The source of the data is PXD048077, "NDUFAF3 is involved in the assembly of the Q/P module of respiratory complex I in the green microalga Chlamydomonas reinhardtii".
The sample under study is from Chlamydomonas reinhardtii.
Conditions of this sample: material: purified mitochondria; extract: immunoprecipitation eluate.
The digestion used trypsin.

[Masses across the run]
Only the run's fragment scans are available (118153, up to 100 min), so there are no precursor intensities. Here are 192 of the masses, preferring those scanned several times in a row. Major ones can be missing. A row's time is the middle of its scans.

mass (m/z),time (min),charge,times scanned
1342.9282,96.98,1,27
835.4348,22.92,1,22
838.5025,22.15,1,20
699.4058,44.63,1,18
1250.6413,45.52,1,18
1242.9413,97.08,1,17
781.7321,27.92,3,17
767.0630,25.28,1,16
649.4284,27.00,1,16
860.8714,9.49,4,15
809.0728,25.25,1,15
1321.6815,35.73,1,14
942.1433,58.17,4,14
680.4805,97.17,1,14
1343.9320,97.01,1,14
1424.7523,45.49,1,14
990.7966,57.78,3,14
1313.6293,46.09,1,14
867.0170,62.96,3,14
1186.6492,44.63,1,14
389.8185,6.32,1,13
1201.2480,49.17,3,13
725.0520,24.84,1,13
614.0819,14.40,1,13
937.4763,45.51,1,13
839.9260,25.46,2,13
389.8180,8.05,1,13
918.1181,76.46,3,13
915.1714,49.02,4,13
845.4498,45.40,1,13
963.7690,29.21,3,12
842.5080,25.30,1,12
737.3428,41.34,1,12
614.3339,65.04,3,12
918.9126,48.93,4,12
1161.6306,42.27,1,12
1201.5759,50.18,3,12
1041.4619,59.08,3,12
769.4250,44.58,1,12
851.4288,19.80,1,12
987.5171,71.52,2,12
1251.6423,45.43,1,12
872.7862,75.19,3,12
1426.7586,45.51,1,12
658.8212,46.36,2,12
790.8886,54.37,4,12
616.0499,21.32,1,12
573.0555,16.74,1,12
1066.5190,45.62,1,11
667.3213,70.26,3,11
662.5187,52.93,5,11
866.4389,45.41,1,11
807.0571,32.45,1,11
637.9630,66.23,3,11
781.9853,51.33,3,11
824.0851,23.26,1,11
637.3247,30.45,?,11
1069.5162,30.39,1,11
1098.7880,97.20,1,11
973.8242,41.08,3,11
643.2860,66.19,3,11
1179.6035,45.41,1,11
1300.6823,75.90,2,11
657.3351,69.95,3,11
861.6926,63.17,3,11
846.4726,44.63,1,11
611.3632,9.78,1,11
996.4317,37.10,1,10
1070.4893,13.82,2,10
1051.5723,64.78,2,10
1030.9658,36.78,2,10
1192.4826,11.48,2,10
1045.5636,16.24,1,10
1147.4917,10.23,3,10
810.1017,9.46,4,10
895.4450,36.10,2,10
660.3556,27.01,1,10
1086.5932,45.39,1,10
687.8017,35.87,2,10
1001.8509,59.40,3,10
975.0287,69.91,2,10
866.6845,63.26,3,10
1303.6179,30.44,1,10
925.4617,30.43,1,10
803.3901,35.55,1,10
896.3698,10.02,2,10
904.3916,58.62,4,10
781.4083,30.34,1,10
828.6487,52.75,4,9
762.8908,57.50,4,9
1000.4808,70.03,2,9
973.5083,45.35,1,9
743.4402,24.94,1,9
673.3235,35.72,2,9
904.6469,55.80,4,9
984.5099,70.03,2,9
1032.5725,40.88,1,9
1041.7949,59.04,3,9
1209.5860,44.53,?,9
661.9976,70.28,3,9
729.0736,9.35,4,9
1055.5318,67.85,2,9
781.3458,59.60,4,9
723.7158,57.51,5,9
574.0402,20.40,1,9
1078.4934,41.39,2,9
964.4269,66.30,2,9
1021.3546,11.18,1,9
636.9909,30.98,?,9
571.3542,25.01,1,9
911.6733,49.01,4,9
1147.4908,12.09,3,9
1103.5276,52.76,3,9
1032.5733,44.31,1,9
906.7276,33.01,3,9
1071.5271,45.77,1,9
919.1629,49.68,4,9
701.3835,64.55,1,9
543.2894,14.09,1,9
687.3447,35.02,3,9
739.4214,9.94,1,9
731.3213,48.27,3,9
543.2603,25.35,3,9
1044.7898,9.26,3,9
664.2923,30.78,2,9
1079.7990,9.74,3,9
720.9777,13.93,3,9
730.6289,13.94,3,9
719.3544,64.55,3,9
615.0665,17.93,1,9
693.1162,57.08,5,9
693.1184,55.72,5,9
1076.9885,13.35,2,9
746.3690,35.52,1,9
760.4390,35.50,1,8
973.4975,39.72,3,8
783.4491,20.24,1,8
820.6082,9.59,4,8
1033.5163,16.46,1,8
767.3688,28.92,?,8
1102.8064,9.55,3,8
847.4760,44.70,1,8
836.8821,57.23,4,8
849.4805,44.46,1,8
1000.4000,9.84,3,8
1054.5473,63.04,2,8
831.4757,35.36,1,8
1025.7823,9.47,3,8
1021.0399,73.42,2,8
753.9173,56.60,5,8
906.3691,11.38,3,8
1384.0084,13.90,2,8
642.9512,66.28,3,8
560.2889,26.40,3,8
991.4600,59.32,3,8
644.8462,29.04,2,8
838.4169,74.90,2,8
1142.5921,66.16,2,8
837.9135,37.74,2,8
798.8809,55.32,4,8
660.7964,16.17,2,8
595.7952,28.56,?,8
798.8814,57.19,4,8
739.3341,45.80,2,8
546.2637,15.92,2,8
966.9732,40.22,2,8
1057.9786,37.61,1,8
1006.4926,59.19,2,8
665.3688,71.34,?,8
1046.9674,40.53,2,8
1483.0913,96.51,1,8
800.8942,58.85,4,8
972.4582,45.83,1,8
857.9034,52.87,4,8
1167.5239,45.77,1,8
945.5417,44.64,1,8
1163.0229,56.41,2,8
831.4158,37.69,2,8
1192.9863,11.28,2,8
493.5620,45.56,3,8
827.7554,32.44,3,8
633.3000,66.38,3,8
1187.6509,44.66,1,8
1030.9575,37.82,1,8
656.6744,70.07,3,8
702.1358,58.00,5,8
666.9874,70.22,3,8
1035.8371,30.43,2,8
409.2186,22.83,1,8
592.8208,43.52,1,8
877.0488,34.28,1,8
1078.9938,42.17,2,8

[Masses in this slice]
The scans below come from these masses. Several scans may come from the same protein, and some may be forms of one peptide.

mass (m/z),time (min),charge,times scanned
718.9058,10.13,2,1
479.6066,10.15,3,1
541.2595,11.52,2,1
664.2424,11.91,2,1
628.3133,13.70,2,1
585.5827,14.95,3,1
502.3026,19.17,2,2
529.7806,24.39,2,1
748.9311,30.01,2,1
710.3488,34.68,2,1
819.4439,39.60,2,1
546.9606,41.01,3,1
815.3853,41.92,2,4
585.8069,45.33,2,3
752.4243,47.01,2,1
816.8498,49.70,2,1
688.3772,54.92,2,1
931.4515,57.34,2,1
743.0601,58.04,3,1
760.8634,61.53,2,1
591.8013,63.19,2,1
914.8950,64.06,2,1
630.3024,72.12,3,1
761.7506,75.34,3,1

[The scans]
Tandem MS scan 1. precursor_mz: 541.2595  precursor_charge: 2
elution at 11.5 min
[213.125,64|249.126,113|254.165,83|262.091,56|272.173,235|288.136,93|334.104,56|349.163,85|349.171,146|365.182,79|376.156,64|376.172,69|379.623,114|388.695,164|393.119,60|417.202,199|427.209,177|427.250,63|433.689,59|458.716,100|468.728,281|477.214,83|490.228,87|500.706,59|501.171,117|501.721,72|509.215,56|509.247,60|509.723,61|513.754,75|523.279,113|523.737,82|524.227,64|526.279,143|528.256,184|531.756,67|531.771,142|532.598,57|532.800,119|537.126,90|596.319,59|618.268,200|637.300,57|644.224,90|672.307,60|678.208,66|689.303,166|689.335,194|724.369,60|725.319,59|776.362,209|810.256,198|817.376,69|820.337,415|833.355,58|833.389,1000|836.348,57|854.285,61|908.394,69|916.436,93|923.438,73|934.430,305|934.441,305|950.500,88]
Assignment: FTGSYVHDR (99%)
Source protein: mitochondrial processing peptidase (CHLRE_12g523850v5, A8J5P7)
Assigned peaks:
249.126	b(2)
288.136	b(3)-H2O
388.695	y(6)(2+)
417.202	y(7)(2+)
427.209	y(3)
458.716	y(8)-H2O(2+)
509.247	y(4)-NH3
526.279	y(4)
637.300	b(6)-H2O
672.307	y(5)-NH3
689.335	y(5)
776.362	y(6)
833.389	y(7)
916.436	y(8)-H2O
934.441	y(8)

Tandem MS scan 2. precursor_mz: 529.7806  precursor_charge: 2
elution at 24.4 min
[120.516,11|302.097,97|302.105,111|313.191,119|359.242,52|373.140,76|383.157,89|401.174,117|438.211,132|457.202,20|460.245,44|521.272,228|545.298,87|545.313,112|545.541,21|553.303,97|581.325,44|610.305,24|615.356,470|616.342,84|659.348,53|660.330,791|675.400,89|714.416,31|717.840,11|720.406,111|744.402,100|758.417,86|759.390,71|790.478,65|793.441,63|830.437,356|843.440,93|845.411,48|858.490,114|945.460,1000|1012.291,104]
Assignment: IDAVDAN[Deamidated]AIR (98%)
Source protein: mitochondrial processing peptidase (CHLRE_12g523850v5, A8J5P7)
Assigned peaks:
302.097	internal-DAN[Deamidated]
359.242	y(3)
521.272	p-NH3(2+)
545.298	y(5)
660.330	y(6)
759.390	y(7)
830.437	y(8)
945.460	y(9)

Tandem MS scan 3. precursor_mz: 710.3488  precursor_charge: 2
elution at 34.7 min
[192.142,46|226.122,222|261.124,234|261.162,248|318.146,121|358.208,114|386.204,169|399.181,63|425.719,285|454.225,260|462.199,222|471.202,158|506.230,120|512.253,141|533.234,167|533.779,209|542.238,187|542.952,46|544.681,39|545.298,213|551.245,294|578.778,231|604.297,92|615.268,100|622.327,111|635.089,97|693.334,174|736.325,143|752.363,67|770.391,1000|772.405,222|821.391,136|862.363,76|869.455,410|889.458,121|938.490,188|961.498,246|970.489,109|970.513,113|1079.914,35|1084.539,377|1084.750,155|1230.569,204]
Assignment: ATYNTVPEWPNK (90%)
Source protein: D-lactate dehydrogenase (cytochrome) (CHLRE_06g288700v5, A8J2E9)
Assigned peaks:
318.146	b(3)-H2O
358.208	y(3)
512.253	internal-VPEW
533.234	b(5)-H2O
533.779	y(9)-H2O(2+)
551.245	b(5)
752.363	y(6)-H2O
770.391	y(6)
869.455	y(7)
970.489	y(8)
1084.539	y(9)
1230.569	y(10)-NH3

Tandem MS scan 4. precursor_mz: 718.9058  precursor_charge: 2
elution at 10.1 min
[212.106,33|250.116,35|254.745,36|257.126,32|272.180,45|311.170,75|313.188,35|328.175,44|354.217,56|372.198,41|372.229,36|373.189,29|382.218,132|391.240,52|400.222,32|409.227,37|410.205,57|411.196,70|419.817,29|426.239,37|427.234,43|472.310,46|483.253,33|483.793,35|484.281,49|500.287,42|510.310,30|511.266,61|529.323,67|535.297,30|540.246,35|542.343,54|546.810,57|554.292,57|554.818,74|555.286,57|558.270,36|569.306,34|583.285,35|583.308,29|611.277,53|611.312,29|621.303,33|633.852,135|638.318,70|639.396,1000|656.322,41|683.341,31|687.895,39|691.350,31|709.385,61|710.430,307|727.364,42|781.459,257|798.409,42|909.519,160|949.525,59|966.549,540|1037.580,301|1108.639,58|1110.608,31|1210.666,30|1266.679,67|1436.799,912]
Assignment: AVGTAAGQAAPAAKPR (99%)
Source protein: 2,4-dienoyl-CoA reductase [(3E)-enoyl-CoA-producing] (CHLRE_17g731850v5, A0A2K3CR15)
Assigned peaks:
257.126	internal-AGQ
311.170	b(4)-H2O
391.240	y(8)(2+)
400.222	b(5)
542.343	y(5)
554.818	y(12)(2+)
633.852	y(14)(2+)
638.318	b(8)-H2O
639.396	y(6)
710.430	y(7)
727.364	b(9)
781.459	y(8)
798.409	b(10)
909.519	y(9)
949.525	y(10)-NH3
966.549	y(10)
1037.580	y(11)
1108.639	y(12)
1266.679	y(14)
1436.799	p

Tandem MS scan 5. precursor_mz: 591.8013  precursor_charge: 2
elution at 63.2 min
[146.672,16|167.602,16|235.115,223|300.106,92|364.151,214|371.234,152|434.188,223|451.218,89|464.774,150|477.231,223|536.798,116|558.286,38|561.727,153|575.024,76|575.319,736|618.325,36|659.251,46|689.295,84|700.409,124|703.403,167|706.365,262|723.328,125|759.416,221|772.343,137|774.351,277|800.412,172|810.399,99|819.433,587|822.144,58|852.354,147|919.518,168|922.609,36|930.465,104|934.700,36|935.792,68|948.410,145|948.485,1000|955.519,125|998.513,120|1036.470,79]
Assignment: AYELMWELK (98%)
Source protein: D-lactate dehydrogenase (cytochrome) (CHLRE_06g288700v5, A8J2E9)
Assigned peaks:
364.151	b(3)
371.234	y(3)-H2O
477.231	b(4)
558.286	y(4)-NH3
575.319	y(4)
706.365	y(5)
819.433	y(6)
930.465	y(7)-H2O
948.485	y(7)
1036.470	b(8)

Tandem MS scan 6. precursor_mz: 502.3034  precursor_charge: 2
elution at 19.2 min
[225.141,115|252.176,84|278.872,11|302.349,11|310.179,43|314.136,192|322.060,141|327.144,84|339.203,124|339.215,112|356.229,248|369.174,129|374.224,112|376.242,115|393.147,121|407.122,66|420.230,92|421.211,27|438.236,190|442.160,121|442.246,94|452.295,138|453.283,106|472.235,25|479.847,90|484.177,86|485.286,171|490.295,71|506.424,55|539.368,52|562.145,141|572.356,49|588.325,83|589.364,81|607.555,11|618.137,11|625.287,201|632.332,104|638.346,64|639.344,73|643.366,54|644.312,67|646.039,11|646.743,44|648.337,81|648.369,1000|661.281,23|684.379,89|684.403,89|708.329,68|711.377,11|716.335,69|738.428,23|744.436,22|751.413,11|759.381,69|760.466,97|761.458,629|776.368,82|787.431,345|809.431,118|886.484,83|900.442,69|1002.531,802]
Assignment: NKLPIQYK (95%)
Source protein: D-lactate dehydrogenase (cytochrome) (CHLRE_06g288700v5, A8J2E9)
Assigned peaks:
310.179	y(2)
339.203	b(3)-NH3
356.229	b(3)
421.211	y(3)-NH3
438.236	y(3)
453.283	b(4)
648.369	y(5)
744.436	y(6)-NH3
761.458	y(6)

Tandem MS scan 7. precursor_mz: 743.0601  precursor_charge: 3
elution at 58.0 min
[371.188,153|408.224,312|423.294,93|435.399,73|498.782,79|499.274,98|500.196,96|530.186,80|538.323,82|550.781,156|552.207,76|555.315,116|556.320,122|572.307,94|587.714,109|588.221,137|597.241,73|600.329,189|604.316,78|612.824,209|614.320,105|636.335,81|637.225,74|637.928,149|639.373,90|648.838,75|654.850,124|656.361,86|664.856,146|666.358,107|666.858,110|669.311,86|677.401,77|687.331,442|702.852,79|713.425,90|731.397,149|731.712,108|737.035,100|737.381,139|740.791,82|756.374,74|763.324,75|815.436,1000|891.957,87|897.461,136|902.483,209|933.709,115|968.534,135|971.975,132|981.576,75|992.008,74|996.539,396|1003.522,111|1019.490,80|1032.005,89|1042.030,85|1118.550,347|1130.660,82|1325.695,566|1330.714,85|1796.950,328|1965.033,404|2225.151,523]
Assignment: ASDN[Deamidated]GKIPIVIDTSPC[Carbamidomethyl]LAQVK (80%)
Source protein: D-lactate dehydrogenase (cytochrome) (CHLRE_06g288700v5, A8J2E9), if the peptide is right
Assigned peaks:
408.224	y(7)(2+)
423.294	internal-IPIV
538.323	internal-PIVID
550.781	y(10)-H2O(2+)
555.315	b(11)(2+)
604.316	b(12)-NH3(2+)
612.824	b(12)(2+)
639.373	internal-PIVIDT
654.850	b(13)-NH3(2+)
669.311	b(7)-H2O
687.331	b(7)
737.381	p-NH3(3+)
815.436	y(7)
891.957	b(17)(2+)
897.461	b(9)
902.483	y(8)
968.534	y(18)-H2O(2+)
996.539	b(10)
1003.522	y(9)
1118.550	y(10)
1325.695	b(13)
1330.714	y(12)

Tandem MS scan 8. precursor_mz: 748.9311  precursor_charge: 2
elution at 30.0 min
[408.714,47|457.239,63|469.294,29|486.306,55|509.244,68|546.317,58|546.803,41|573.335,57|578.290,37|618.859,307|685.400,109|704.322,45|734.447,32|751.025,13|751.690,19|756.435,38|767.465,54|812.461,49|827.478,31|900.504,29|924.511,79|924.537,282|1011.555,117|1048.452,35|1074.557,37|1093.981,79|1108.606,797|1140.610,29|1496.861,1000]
Assignment: FLKPSPAASPIVNR (99%)
Source protein: D-lactate dehydrogenase (cytochrome) (CHLRE_06g288700v5, A8J2E9)
Assigned peaks:
486.306	b(4)
546.317	b(11)-H2O(2+)
546.803	b(11)-NH3(2+)
573.335	b(5)
618.859	y(12)(2+)
685.400	y(6)
756.435	y(7)
812.461	b(8)
827.478	y(8)
924.537	y(9)
1011.555	y(10)
1108.606	y(11)
1496.861	p

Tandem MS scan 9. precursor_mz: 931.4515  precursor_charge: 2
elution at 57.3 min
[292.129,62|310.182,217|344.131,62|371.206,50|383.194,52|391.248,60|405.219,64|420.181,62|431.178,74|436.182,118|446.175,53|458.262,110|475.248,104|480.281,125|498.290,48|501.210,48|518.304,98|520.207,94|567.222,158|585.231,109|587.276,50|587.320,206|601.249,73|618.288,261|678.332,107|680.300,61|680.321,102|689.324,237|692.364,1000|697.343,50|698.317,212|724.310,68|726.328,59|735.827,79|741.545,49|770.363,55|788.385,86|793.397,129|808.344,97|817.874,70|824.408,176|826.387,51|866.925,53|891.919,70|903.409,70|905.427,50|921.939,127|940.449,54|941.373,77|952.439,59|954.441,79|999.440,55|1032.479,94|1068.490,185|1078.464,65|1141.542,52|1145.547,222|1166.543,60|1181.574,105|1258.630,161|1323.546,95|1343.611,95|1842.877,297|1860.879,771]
Assignment: EPGTSMLIEDVAC[Carbamidomethyl]PVDK selected as M+1 (99%)
Source protein: D-lactate dehydrogenase (cytochrome) (CHLRE_06g288700v5, A8J2E9)
Assigned peaks:
458.262	y(4)
585.231	b(6)-H2O
618.288	y(5)
689.324	y(6)
698.317	b(7)-H2O
788.385	y(7)
903.409	y(8)
921.939	p-H2O(2+)
940.449	b(9)-H2O
1032.479	y(9)
1145.547	y(10)
1258.630	y(11)

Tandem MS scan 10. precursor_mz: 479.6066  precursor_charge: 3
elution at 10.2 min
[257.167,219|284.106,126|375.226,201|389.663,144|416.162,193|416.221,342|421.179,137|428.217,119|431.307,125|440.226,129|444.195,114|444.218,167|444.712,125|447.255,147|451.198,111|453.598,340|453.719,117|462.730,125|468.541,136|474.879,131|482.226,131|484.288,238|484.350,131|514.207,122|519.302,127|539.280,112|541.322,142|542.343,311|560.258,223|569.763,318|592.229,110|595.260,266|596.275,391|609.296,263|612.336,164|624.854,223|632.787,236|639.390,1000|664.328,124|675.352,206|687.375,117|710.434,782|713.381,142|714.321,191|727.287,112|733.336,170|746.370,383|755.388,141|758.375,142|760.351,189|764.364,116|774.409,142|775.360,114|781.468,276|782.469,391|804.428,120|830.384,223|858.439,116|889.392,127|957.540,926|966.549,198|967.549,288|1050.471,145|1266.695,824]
Same neutral mass as scan 4, in a different charge state and at about the same time. Recurring here: that scan's y(5), y(6), y(7), y(8), y(10) and y(14).
Assignment: AVGTAAGQAAPAAKPR (90%)
Source protein: 2,4-dienoyl-CoA reductase [(3E)-enoyl-CoA-producing] (CHLRE_17g731850v5, A0A2K3CR15)
Assigned peaks:
519.302	y(11)(2+)
542.343	y(5)
639.390	y(6)
710.434	y(7)
781.468	y(8)
966.549	y(10)
1266.695	y(14)

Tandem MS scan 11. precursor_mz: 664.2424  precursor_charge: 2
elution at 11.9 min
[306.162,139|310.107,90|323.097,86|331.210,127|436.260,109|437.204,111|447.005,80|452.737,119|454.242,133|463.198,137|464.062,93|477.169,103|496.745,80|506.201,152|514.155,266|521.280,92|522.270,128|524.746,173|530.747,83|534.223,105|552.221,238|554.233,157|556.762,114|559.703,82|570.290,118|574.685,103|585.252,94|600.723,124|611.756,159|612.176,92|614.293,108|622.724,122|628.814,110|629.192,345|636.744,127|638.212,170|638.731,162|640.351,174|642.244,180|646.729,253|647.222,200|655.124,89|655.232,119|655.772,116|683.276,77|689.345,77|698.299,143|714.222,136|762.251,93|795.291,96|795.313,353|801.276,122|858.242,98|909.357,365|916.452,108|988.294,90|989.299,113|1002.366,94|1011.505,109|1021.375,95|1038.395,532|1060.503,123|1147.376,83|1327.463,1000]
Assignment: EC[Carbamidomethyl]ENNEDMMR (99%)
Source protein: D-lactate dehydrogenase (cytochrome) (CHLRE_06g288700v5, A8J2E9)
Assigned peaks:
306.162	y(2)
437.204	y(3)
534.223	y(4)-H2O
552.221	y(4)
629.192	b(5)-H2O
655.232	p-H2O(2+)
795.313	y(6)
909.357	y(7)
1021.375	y(8)-NH3
1038.395	y(8)

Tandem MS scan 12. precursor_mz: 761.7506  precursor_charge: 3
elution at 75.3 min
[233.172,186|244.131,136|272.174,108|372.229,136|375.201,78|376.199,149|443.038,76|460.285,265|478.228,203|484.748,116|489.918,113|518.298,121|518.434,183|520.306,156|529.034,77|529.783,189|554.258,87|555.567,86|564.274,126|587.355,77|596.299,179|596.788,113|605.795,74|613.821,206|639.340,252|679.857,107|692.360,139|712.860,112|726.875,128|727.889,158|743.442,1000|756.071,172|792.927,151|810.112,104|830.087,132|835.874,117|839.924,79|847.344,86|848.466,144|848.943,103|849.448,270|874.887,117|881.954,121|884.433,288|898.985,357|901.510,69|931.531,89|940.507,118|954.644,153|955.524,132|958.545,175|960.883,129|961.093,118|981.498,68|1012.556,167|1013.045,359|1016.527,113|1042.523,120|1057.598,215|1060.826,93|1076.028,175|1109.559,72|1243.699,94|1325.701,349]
Assignment: FLNIVNAMHSVVGSAPLSAISR (90%)
Source protein: D-lactate dehydrogenase (cytochrome) (CHLRE_06g288700v5, A8J2E9)
Assigned peaks:
244.131	internal-VGS
375.201	b(3)
587.355	b(5)
613.821	b(11)(2+)
726.875	b(14)-NH3(2+)
743.442	y(7)
756.071	p-NH3(3+)
848.943	y(17)(2+)
901.510	y(9)
1057.598	y(11)
1109.559	b(10)-H2O
1243.699	y(13)
1325.701	b(12)

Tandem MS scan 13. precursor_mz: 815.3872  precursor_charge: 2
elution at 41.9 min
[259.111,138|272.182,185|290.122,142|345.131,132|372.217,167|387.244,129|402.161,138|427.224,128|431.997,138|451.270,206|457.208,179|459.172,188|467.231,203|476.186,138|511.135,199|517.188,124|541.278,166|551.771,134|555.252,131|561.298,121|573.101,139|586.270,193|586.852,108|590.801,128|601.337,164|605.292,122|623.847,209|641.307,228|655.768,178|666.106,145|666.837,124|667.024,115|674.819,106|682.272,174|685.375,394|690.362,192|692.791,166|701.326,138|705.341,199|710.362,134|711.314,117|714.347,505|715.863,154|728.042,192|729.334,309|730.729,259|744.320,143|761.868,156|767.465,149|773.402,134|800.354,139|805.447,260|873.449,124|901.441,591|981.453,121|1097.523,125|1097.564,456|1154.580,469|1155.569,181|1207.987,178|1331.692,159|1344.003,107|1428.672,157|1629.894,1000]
Assignment: AMSGEGPVSEYAYIR (99%)
Source protein: Malate dehydrogenase (CHLRE_10g423250v5, A8ICG9)
Assigned peaks:
290.122	b(3)
451.270	y(3)
476.186	b(5)
685.375	y(5)
705.341	y(13)-H2O(2+)
711.314	b(8)-H2O
714.347	y(13)(2+)
729.334	b(8)
901.441	y(7)
1097.564	y(9)
1154.580	y(10)

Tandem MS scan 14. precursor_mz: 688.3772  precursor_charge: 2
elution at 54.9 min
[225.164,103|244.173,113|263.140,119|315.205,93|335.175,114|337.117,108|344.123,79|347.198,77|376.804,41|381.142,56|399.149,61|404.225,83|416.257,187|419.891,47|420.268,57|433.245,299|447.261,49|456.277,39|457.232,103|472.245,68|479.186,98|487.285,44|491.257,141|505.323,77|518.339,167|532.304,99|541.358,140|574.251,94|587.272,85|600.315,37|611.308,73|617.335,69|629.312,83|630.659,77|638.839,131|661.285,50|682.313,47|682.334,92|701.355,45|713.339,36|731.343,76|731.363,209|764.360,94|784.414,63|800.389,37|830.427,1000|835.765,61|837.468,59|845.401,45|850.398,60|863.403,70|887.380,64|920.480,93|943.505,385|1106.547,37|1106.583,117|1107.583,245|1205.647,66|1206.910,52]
Assignment: GLVYLVDEATAPK (99%)
Source protein: D-lactate dehydrogenase (cytochrome) (CHLRE_06g288700v5, A8J2E9)
Assigned peaks:
315.205	y(3)
416.257	y(4)
433.245	b(4)
457.232	internal-LVDE
487.285	y(5)
713.339	y(7)-H2O
731.363	y(7)
830.427	y(8)
943.505	y(9)
1106.583	y(10)
1205.647	y(11)

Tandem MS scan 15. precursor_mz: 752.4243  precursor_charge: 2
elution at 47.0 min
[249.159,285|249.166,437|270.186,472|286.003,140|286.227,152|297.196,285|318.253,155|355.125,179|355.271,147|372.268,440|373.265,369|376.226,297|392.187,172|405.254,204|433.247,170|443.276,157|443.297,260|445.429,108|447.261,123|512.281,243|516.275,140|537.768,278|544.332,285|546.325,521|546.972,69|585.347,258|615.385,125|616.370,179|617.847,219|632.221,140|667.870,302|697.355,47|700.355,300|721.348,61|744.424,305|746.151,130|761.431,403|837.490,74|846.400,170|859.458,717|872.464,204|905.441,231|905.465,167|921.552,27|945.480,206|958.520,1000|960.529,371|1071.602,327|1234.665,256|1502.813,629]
Compared with scan 14, this peptide measures about 128.09 Da heavier. The peaks in common include that scan's b(4). Shifted by that mass: that scan's y(3) to 443.297 (y(4) here), y(5) to 615.385 (y(6) here), y(7) to 859.458 (y(8) here), y(8) to 958.520 (y(9) here), y(9) to 1071.602 (y(10) here).
Assignment: GLVYLVDEATAPKK (99%)
Source protein: D-lactate dehydrogenase (cytochrome) (CHLRE_06g288700v5, A8J2E9)
Assigned peaks:
270.186	b(3)
376.226	internal-LVY
433.247	b(4)
443.297	y(4)
546.325	b(5)
615.385	y(6)
617.847	y(11)(2+)
744.424	y(7)
859.458	y(8)
958.520	y(9)
1071.602	y(10)
1234.665	y(11)

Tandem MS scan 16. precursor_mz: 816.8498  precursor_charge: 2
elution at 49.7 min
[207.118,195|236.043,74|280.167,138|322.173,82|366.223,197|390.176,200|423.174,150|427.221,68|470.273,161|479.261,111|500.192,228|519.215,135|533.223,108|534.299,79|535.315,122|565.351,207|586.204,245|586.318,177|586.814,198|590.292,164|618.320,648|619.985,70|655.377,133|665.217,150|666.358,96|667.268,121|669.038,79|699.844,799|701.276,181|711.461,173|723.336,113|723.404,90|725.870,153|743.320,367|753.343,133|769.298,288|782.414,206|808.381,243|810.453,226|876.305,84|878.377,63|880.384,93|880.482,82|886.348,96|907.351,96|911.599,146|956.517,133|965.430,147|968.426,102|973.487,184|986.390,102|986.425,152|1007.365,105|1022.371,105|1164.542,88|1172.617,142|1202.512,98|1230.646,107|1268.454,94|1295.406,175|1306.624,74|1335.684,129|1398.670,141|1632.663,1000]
Assignment: FPDASEC[Carbamidomethyl]C[Carbamidomethyl]MAVAFK (80%)
Source protein: mitochondrial processing peptidase (CHLRE_12g523850v5, A8J5P7), if the peptide is right
Assigned peaks:
535.315	y(5)
666.358	y(6)
743.320	y(13)(2+)
986.425	y(8)
1202.512	y(10)
1268.454	b(11)

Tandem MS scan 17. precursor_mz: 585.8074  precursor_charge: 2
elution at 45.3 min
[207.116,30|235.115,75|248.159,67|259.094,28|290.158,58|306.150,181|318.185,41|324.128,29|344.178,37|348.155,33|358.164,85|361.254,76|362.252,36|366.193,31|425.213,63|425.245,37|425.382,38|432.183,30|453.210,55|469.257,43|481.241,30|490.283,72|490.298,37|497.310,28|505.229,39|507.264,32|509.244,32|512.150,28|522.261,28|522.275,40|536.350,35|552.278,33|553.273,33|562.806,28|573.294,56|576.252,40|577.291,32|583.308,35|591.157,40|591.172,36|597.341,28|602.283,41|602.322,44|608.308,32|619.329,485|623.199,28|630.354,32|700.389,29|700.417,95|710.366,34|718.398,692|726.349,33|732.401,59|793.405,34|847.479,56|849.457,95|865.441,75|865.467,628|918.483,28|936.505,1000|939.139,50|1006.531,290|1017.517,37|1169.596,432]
Assignment: YAAFVEEITK (99%)
Source protein: D-lactate dehydrogenase (cytochrome) (CHLRE_06g288700v5, A8J2E9)
Assigned peaks:
207.116	a(2)
248.159	y(2)
259.094	internal-EE
306.150	b(3)
453.210	b(4)
490.283	y(4)
505.229	internal-FVEE
552.278	b(5)
577.291	p-NH3(2+)
619.329	y(5)
700.389	y(6)-H2O
718.398	y(6)
865.467	y(7)
918.483	y(8)-H2O
936.505	y(8)

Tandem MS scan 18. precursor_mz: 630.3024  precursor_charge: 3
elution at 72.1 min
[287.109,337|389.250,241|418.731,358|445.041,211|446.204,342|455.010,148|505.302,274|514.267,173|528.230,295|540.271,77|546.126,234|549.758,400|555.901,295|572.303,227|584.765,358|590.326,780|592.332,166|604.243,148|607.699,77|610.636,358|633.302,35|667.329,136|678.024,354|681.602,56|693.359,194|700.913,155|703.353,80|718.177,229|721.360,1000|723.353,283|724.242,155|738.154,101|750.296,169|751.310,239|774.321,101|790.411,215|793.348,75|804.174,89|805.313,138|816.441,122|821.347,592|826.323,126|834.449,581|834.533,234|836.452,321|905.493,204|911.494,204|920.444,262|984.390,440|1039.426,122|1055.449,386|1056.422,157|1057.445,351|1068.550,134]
Assignment: DRSEDFAYAIMSNLTR (90%)
Source protein: mitochondrial processing peptidase (CHLRE_12g523850v5, A8J5P7)
Assigned peaks:
389.250	y(3)
446.204	internal-IMSN
528.230	b(9)(2+)
584.765	b(10)(2+)
590.326	y(5)
703.353	y(6)-H2O
721.360	y(6)
750.296	b(6)
793.348	a(7)
816.441	y(7)-H2O
821.347	b(7)
834.449	y(7)
905.493	y(8)
984.390	b(8)
1055.449	b(9)
1068.550	y(9)

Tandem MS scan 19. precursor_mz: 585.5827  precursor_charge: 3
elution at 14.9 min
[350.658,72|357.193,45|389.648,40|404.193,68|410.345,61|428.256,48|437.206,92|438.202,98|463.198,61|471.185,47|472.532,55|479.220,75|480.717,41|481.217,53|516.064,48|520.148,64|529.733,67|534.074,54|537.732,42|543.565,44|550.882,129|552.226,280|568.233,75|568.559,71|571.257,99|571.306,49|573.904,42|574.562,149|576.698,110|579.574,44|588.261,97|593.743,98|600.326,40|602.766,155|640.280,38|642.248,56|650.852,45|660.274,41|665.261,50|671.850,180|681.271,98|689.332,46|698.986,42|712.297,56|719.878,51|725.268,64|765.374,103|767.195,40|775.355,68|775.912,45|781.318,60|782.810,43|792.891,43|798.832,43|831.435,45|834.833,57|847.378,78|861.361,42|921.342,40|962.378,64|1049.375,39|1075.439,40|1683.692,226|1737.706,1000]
Assignment: ASLREC[Carbamidomethyl]ENNEDMMR (99%)
Source protein: D-lactate dehydrogenase (cytochrome) (CHLRE_06g288700v5, A8J2E9)
Assigned peaks:
350.658	b(6)-NH3(2+)
389.648	y(6)-NH3(2+)
428.256	b(4)
437.206	y(3)
480.717	b(8)(2+)
537.732	b(9)(2+)
552.226	y(4)
579.574	p-H2O(3+)
593.743	b(10)-NH3(2+)
681.271	y(5)
798.832	y(12)(2+)
1683.692	y(13)

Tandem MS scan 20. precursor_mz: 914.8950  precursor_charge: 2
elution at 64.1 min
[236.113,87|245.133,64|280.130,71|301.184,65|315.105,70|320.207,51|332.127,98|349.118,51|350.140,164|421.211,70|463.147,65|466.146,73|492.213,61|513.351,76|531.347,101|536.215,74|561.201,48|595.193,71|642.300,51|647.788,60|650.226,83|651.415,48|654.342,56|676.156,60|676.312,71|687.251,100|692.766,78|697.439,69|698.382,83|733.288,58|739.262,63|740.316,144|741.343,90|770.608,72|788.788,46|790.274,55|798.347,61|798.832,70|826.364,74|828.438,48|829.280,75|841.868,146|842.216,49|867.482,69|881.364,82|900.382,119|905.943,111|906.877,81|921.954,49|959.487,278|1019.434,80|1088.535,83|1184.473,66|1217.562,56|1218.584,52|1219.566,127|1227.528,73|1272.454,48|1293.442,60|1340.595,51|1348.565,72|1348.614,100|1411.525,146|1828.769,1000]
Assignment: FSDMMEEMC[Carbamidomethyl]HLVATK (99%)
Source protein: D-lactate dehydrogenase (cytochrome) (CHLRE_06g288700v5, A8J2E9)
Assigned peaks:
301.184	y(3)-H2O
332.127	b(3)-H2O
350.140	b(3)
513.351	y(5)-H2O
531.347	y(5)
740.316	y(12)(2+)
828.438	y(7)
959.487	y(8)
1088.535	y(9)
1217.562	y(10)
1348.614	y(11)
1411.525	b(11)

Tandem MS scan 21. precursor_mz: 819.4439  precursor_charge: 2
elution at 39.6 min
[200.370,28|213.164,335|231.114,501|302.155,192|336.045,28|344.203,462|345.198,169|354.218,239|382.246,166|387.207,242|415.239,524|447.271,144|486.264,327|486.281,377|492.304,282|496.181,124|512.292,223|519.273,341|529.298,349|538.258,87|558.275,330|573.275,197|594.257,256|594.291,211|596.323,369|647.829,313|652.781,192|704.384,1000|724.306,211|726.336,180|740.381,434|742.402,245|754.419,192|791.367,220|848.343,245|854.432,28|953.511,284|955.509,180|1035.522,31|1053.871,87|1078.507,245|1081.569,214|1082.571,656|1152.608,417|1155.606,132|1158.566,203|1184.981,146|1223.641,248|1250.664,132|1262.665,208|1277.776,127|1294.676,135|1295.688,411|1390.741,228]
Assignment: MVLAAAGAVNHDELVK (99%)
Source protein: mitochondrial processing peptidase (CHLRE_12g523850v5, A8J5P7)
Assigned peaks:
231.114	b(2)
344.203	b(3)
415.239	b(4)
486.281	b(5)
496.181	internal-NHDE
596.323	b(7)-H2O
647.829	y(13)(2+)
704.384	y(14)(2+)
740.381	y(6)
854.432	y(7)
953.511	y(8)
1035.522	b(11)
1081.569	y(10)
1152.608	y(11)
1223.641	y(12)
1294.676	y(13)
1390.741	y(14)-NH3

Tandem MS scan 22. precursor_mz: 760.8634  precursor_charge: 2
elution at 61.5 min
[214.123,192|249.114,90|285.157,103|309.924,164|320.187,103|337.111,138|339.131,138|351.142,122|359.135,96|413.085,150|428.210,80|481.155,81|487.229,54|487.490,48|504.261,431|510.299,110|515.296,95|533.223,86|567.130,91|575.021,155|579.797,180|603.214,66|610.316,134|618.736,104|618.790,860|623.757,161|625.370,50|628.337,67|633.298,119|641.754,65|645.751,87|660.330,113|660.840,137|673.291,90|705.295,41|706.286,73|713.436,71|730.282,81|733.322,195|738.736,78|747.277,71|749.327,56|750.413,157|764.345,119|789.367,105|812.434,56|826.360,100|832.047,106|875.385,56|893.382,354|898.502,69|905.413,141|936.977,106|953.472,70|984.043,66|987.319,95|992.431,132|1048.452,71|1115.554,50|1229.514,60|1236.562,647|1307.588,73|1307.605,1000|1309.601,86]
Assignment: NVAPFVEMEWGNK (99%)
Source protein: D-lactate dehydrogenase (cytochrome) (CHLRE_06g288700v5, A8J2E9)
Assigned peaks:
285.157	b(3)
487.229	y(4)-NH3
504.261	y(4)
618.790	y(10)(2+)
628.337	b(6)
633.298	y(5)
733.322	internal-PFVEME
764.345	y(6)
875.385	y(7)-H2O
893.382	y(7)
992.431	y(8)
1236.562	y(10)
1307.605	y(11)

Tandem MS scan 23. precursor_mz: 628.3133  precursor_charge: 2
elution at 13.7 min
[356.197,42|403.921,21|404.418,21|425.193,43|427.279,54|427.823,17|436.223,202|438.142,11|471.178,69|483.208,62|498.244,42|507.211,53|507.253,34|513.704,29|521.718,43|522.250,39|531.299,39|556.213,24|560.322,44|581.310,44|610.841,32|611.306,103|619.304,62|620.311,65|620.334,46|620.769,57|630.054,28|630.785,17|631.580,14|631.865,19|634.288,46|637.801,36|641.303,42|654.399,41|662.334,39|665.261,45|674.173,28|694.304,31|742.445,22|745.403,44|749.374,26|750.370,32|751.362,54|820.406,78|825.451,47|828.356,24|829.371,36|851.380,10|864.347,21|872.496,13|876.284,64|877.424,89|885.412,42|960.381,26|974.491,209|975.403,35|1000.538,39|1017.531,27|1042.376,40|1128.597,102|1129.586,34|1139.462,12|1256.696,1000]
Assignment: [Gln->pyro-Glu]-QLGPGASEEEKK (90%)
Source protein: D-lactate dehydrogenase (cytochrome) (CHLRE_06g288700v5, A8J2E9)
Assigned peaks:
436.223	b(5)
507.253	b(6)
619.304	p-H2O(2+)
662.334	y(5)
749.374	y(6)
820.406	y(7)
877.424	y(8)
974.491	y(9)

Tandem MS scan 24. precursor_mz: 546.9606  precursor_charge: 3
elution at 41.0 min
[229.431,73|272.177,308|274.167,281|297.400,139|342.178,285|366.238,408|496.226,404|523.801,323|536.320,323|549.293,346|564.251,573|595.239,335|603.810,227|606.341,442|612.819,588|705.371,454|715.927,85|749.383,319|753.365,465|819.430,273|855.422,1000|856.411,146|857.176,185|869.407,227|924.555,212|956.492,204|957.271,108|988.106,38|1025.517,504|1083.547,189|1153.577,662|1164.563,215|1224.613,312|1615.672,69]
Compared with scan 21, this peptide measures about 0.99 Da heavier. Moved by the same mass: that scan's y(7) to 855.422, y(11) to 1153.577, y(12) to 1224.613.
Assignment: MVLAAAGAVN[Deamidated]HDELVK (50%)
Source protein: mitochondrial processing peptidase (CHLRE_12g523850v5, A8J5P7), if the peptide is right
Assigned peaks:
603.810	y(12)-H2O(2+)
612.819	y(12)(2+)
855.422	y(7)
1025.517	y(9)
1153.577	y(11)
1224.613	y(12)

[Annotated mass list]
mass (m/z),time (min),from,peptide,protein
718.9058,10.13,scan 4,AVGTAAGQAAPAAKPR,"2,4-dienoyl-CoA reductase [(3E)-enoyl-CoA-producing] (A0A2K3CR15)"
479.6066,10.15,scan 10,AVGTAAGQAAPAAKPR,"2,4-dienoyl-CoA reductase [(3E)-enoyl-CoA-producing] (A0A2K3CR15)"
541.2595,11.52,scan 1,FTGSYVHDR,mitochondrial processing peptidase (A8J5P7)
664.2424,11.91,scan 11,EC[Carbamidomethyl]ENNEDMMR,D-lactate dehydrogenase (cytochrome) (A8J2E9)
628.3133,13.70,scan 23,[Gln->pyro-Glu]-QLGPGASEEEKK,D-lactate dehydrogenase (cytochrome) (A8J2E9)
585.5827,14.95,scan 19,ASLREC[Carbamidomethyl]ENNEDMMR,D-lactate dehydrogenase (cytochrome) (A8J2E9)
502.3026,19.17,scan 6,NKLPIQYK,D-lactate dehydrogenase (cytochrome) (A8J2E9)
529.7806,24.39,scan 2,IDAVDAN[Deamidated]AIR,mitochondrial processing peptidase (A8J5P7)
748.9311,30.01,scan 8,FLKPSPAASPIVNR,D-lactate dehydrogenase (cytochrome) (A8J2E9)
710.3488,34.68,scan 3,ATYNTVPEWPNK,D-lactate dehydrogenase (cytochrome) (A8J2E9)
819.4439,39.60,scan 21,MVLAAAGAVNHDELVK,mitochondrial processing peptidase (A8J5P7)
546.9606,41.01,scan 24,MVLAAAGAVN[Deamidated]HDELVK (uncertain),"mitochondrial processing peptidase (A8J5P7), if the peptide is right"
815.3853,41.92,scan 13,AMSGEGPVSEYAYIR,Malate dehydrogenase (A8ICG9)
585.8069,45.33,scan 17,YAAFVEEITK,D-lactate dehydrogenase (cytochrome) (A8J2E9)
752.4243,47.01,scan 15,GLVYLVDEATAPKK,D-lactate dehydrogenase (cytochrome) (A8J2E9)
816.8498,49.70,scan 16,FPDASEC[Carbamidomethyl]C[Carbamidomethyl]MAVAFK (uncertain),"mitochondrial processing peptidase (A8J5P7), if the peptide is right"
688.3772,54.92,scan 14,GLVYLVDEATAPK,D-lactate dehydrogenase (cytochrome) (A8J2E9)
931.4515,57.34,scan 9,EPGTSMLIEDVAC[Carbamidomethyl]PVDK selected as M+1,D-lactate dehydrogenase (cytochrome) (A8J2E9)
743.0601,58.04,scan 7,ASDN[Deamidated]GKIPIVIDTSPC[Carbamidomethyl]LAQVK (uncertain),"D-lactate dehydrogenase (cytochrome) (A8J2E9), if the peptide is right"
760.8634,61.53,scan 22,NVAPFVEMEWGNK,D-lactate dehydrogenase (cytochrome) (A8J2E9)
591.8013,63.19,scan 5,AYELMWELK,D-lactate dehydrogenase (cytochrome) (A8J2E9)
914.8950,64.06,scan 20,FSDMMEEMC[Carbamidomethyl]HLVATK,D-lactate dehydrogenase (cytochrome) (A8J2E9)
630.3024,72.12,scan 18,DRSEDFAYAIMSNLTR,mitochondrial processing peptidase (A8J5P7)
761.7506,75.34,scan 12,FLNIVNAMHSVVGSAPLSAISR,D-lactate dehydrogenase (cytochrome) (A8J2E9)

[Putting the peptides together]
- Scans 1, 2, 18 and 21: 4 peptides of mitochondrial processing peptidase (CHLRE_12g523850v5, A8J5P7). These scans cover residues 241-256, 285-293, 378-393 and 448-457 of its 495 residues. Scans 16 and 24 may belong here too.
- Scans 3, 5, 6, 8, 9, 11, 12, 14, 15, 17, 19, 20, 22 and 23: 14 peptides of D-lactate dehydrogenase (cytochrome) (CHLRE_06g288700v5, A8J2E9). These scans cover residues 109-118, 235-242, 376-387, 422-435, 521-537, 585-599, 613-634, 659-672, 707-718, 790-811 and 1074-1087 of its 1095 residues. Scan 7 may belong here too.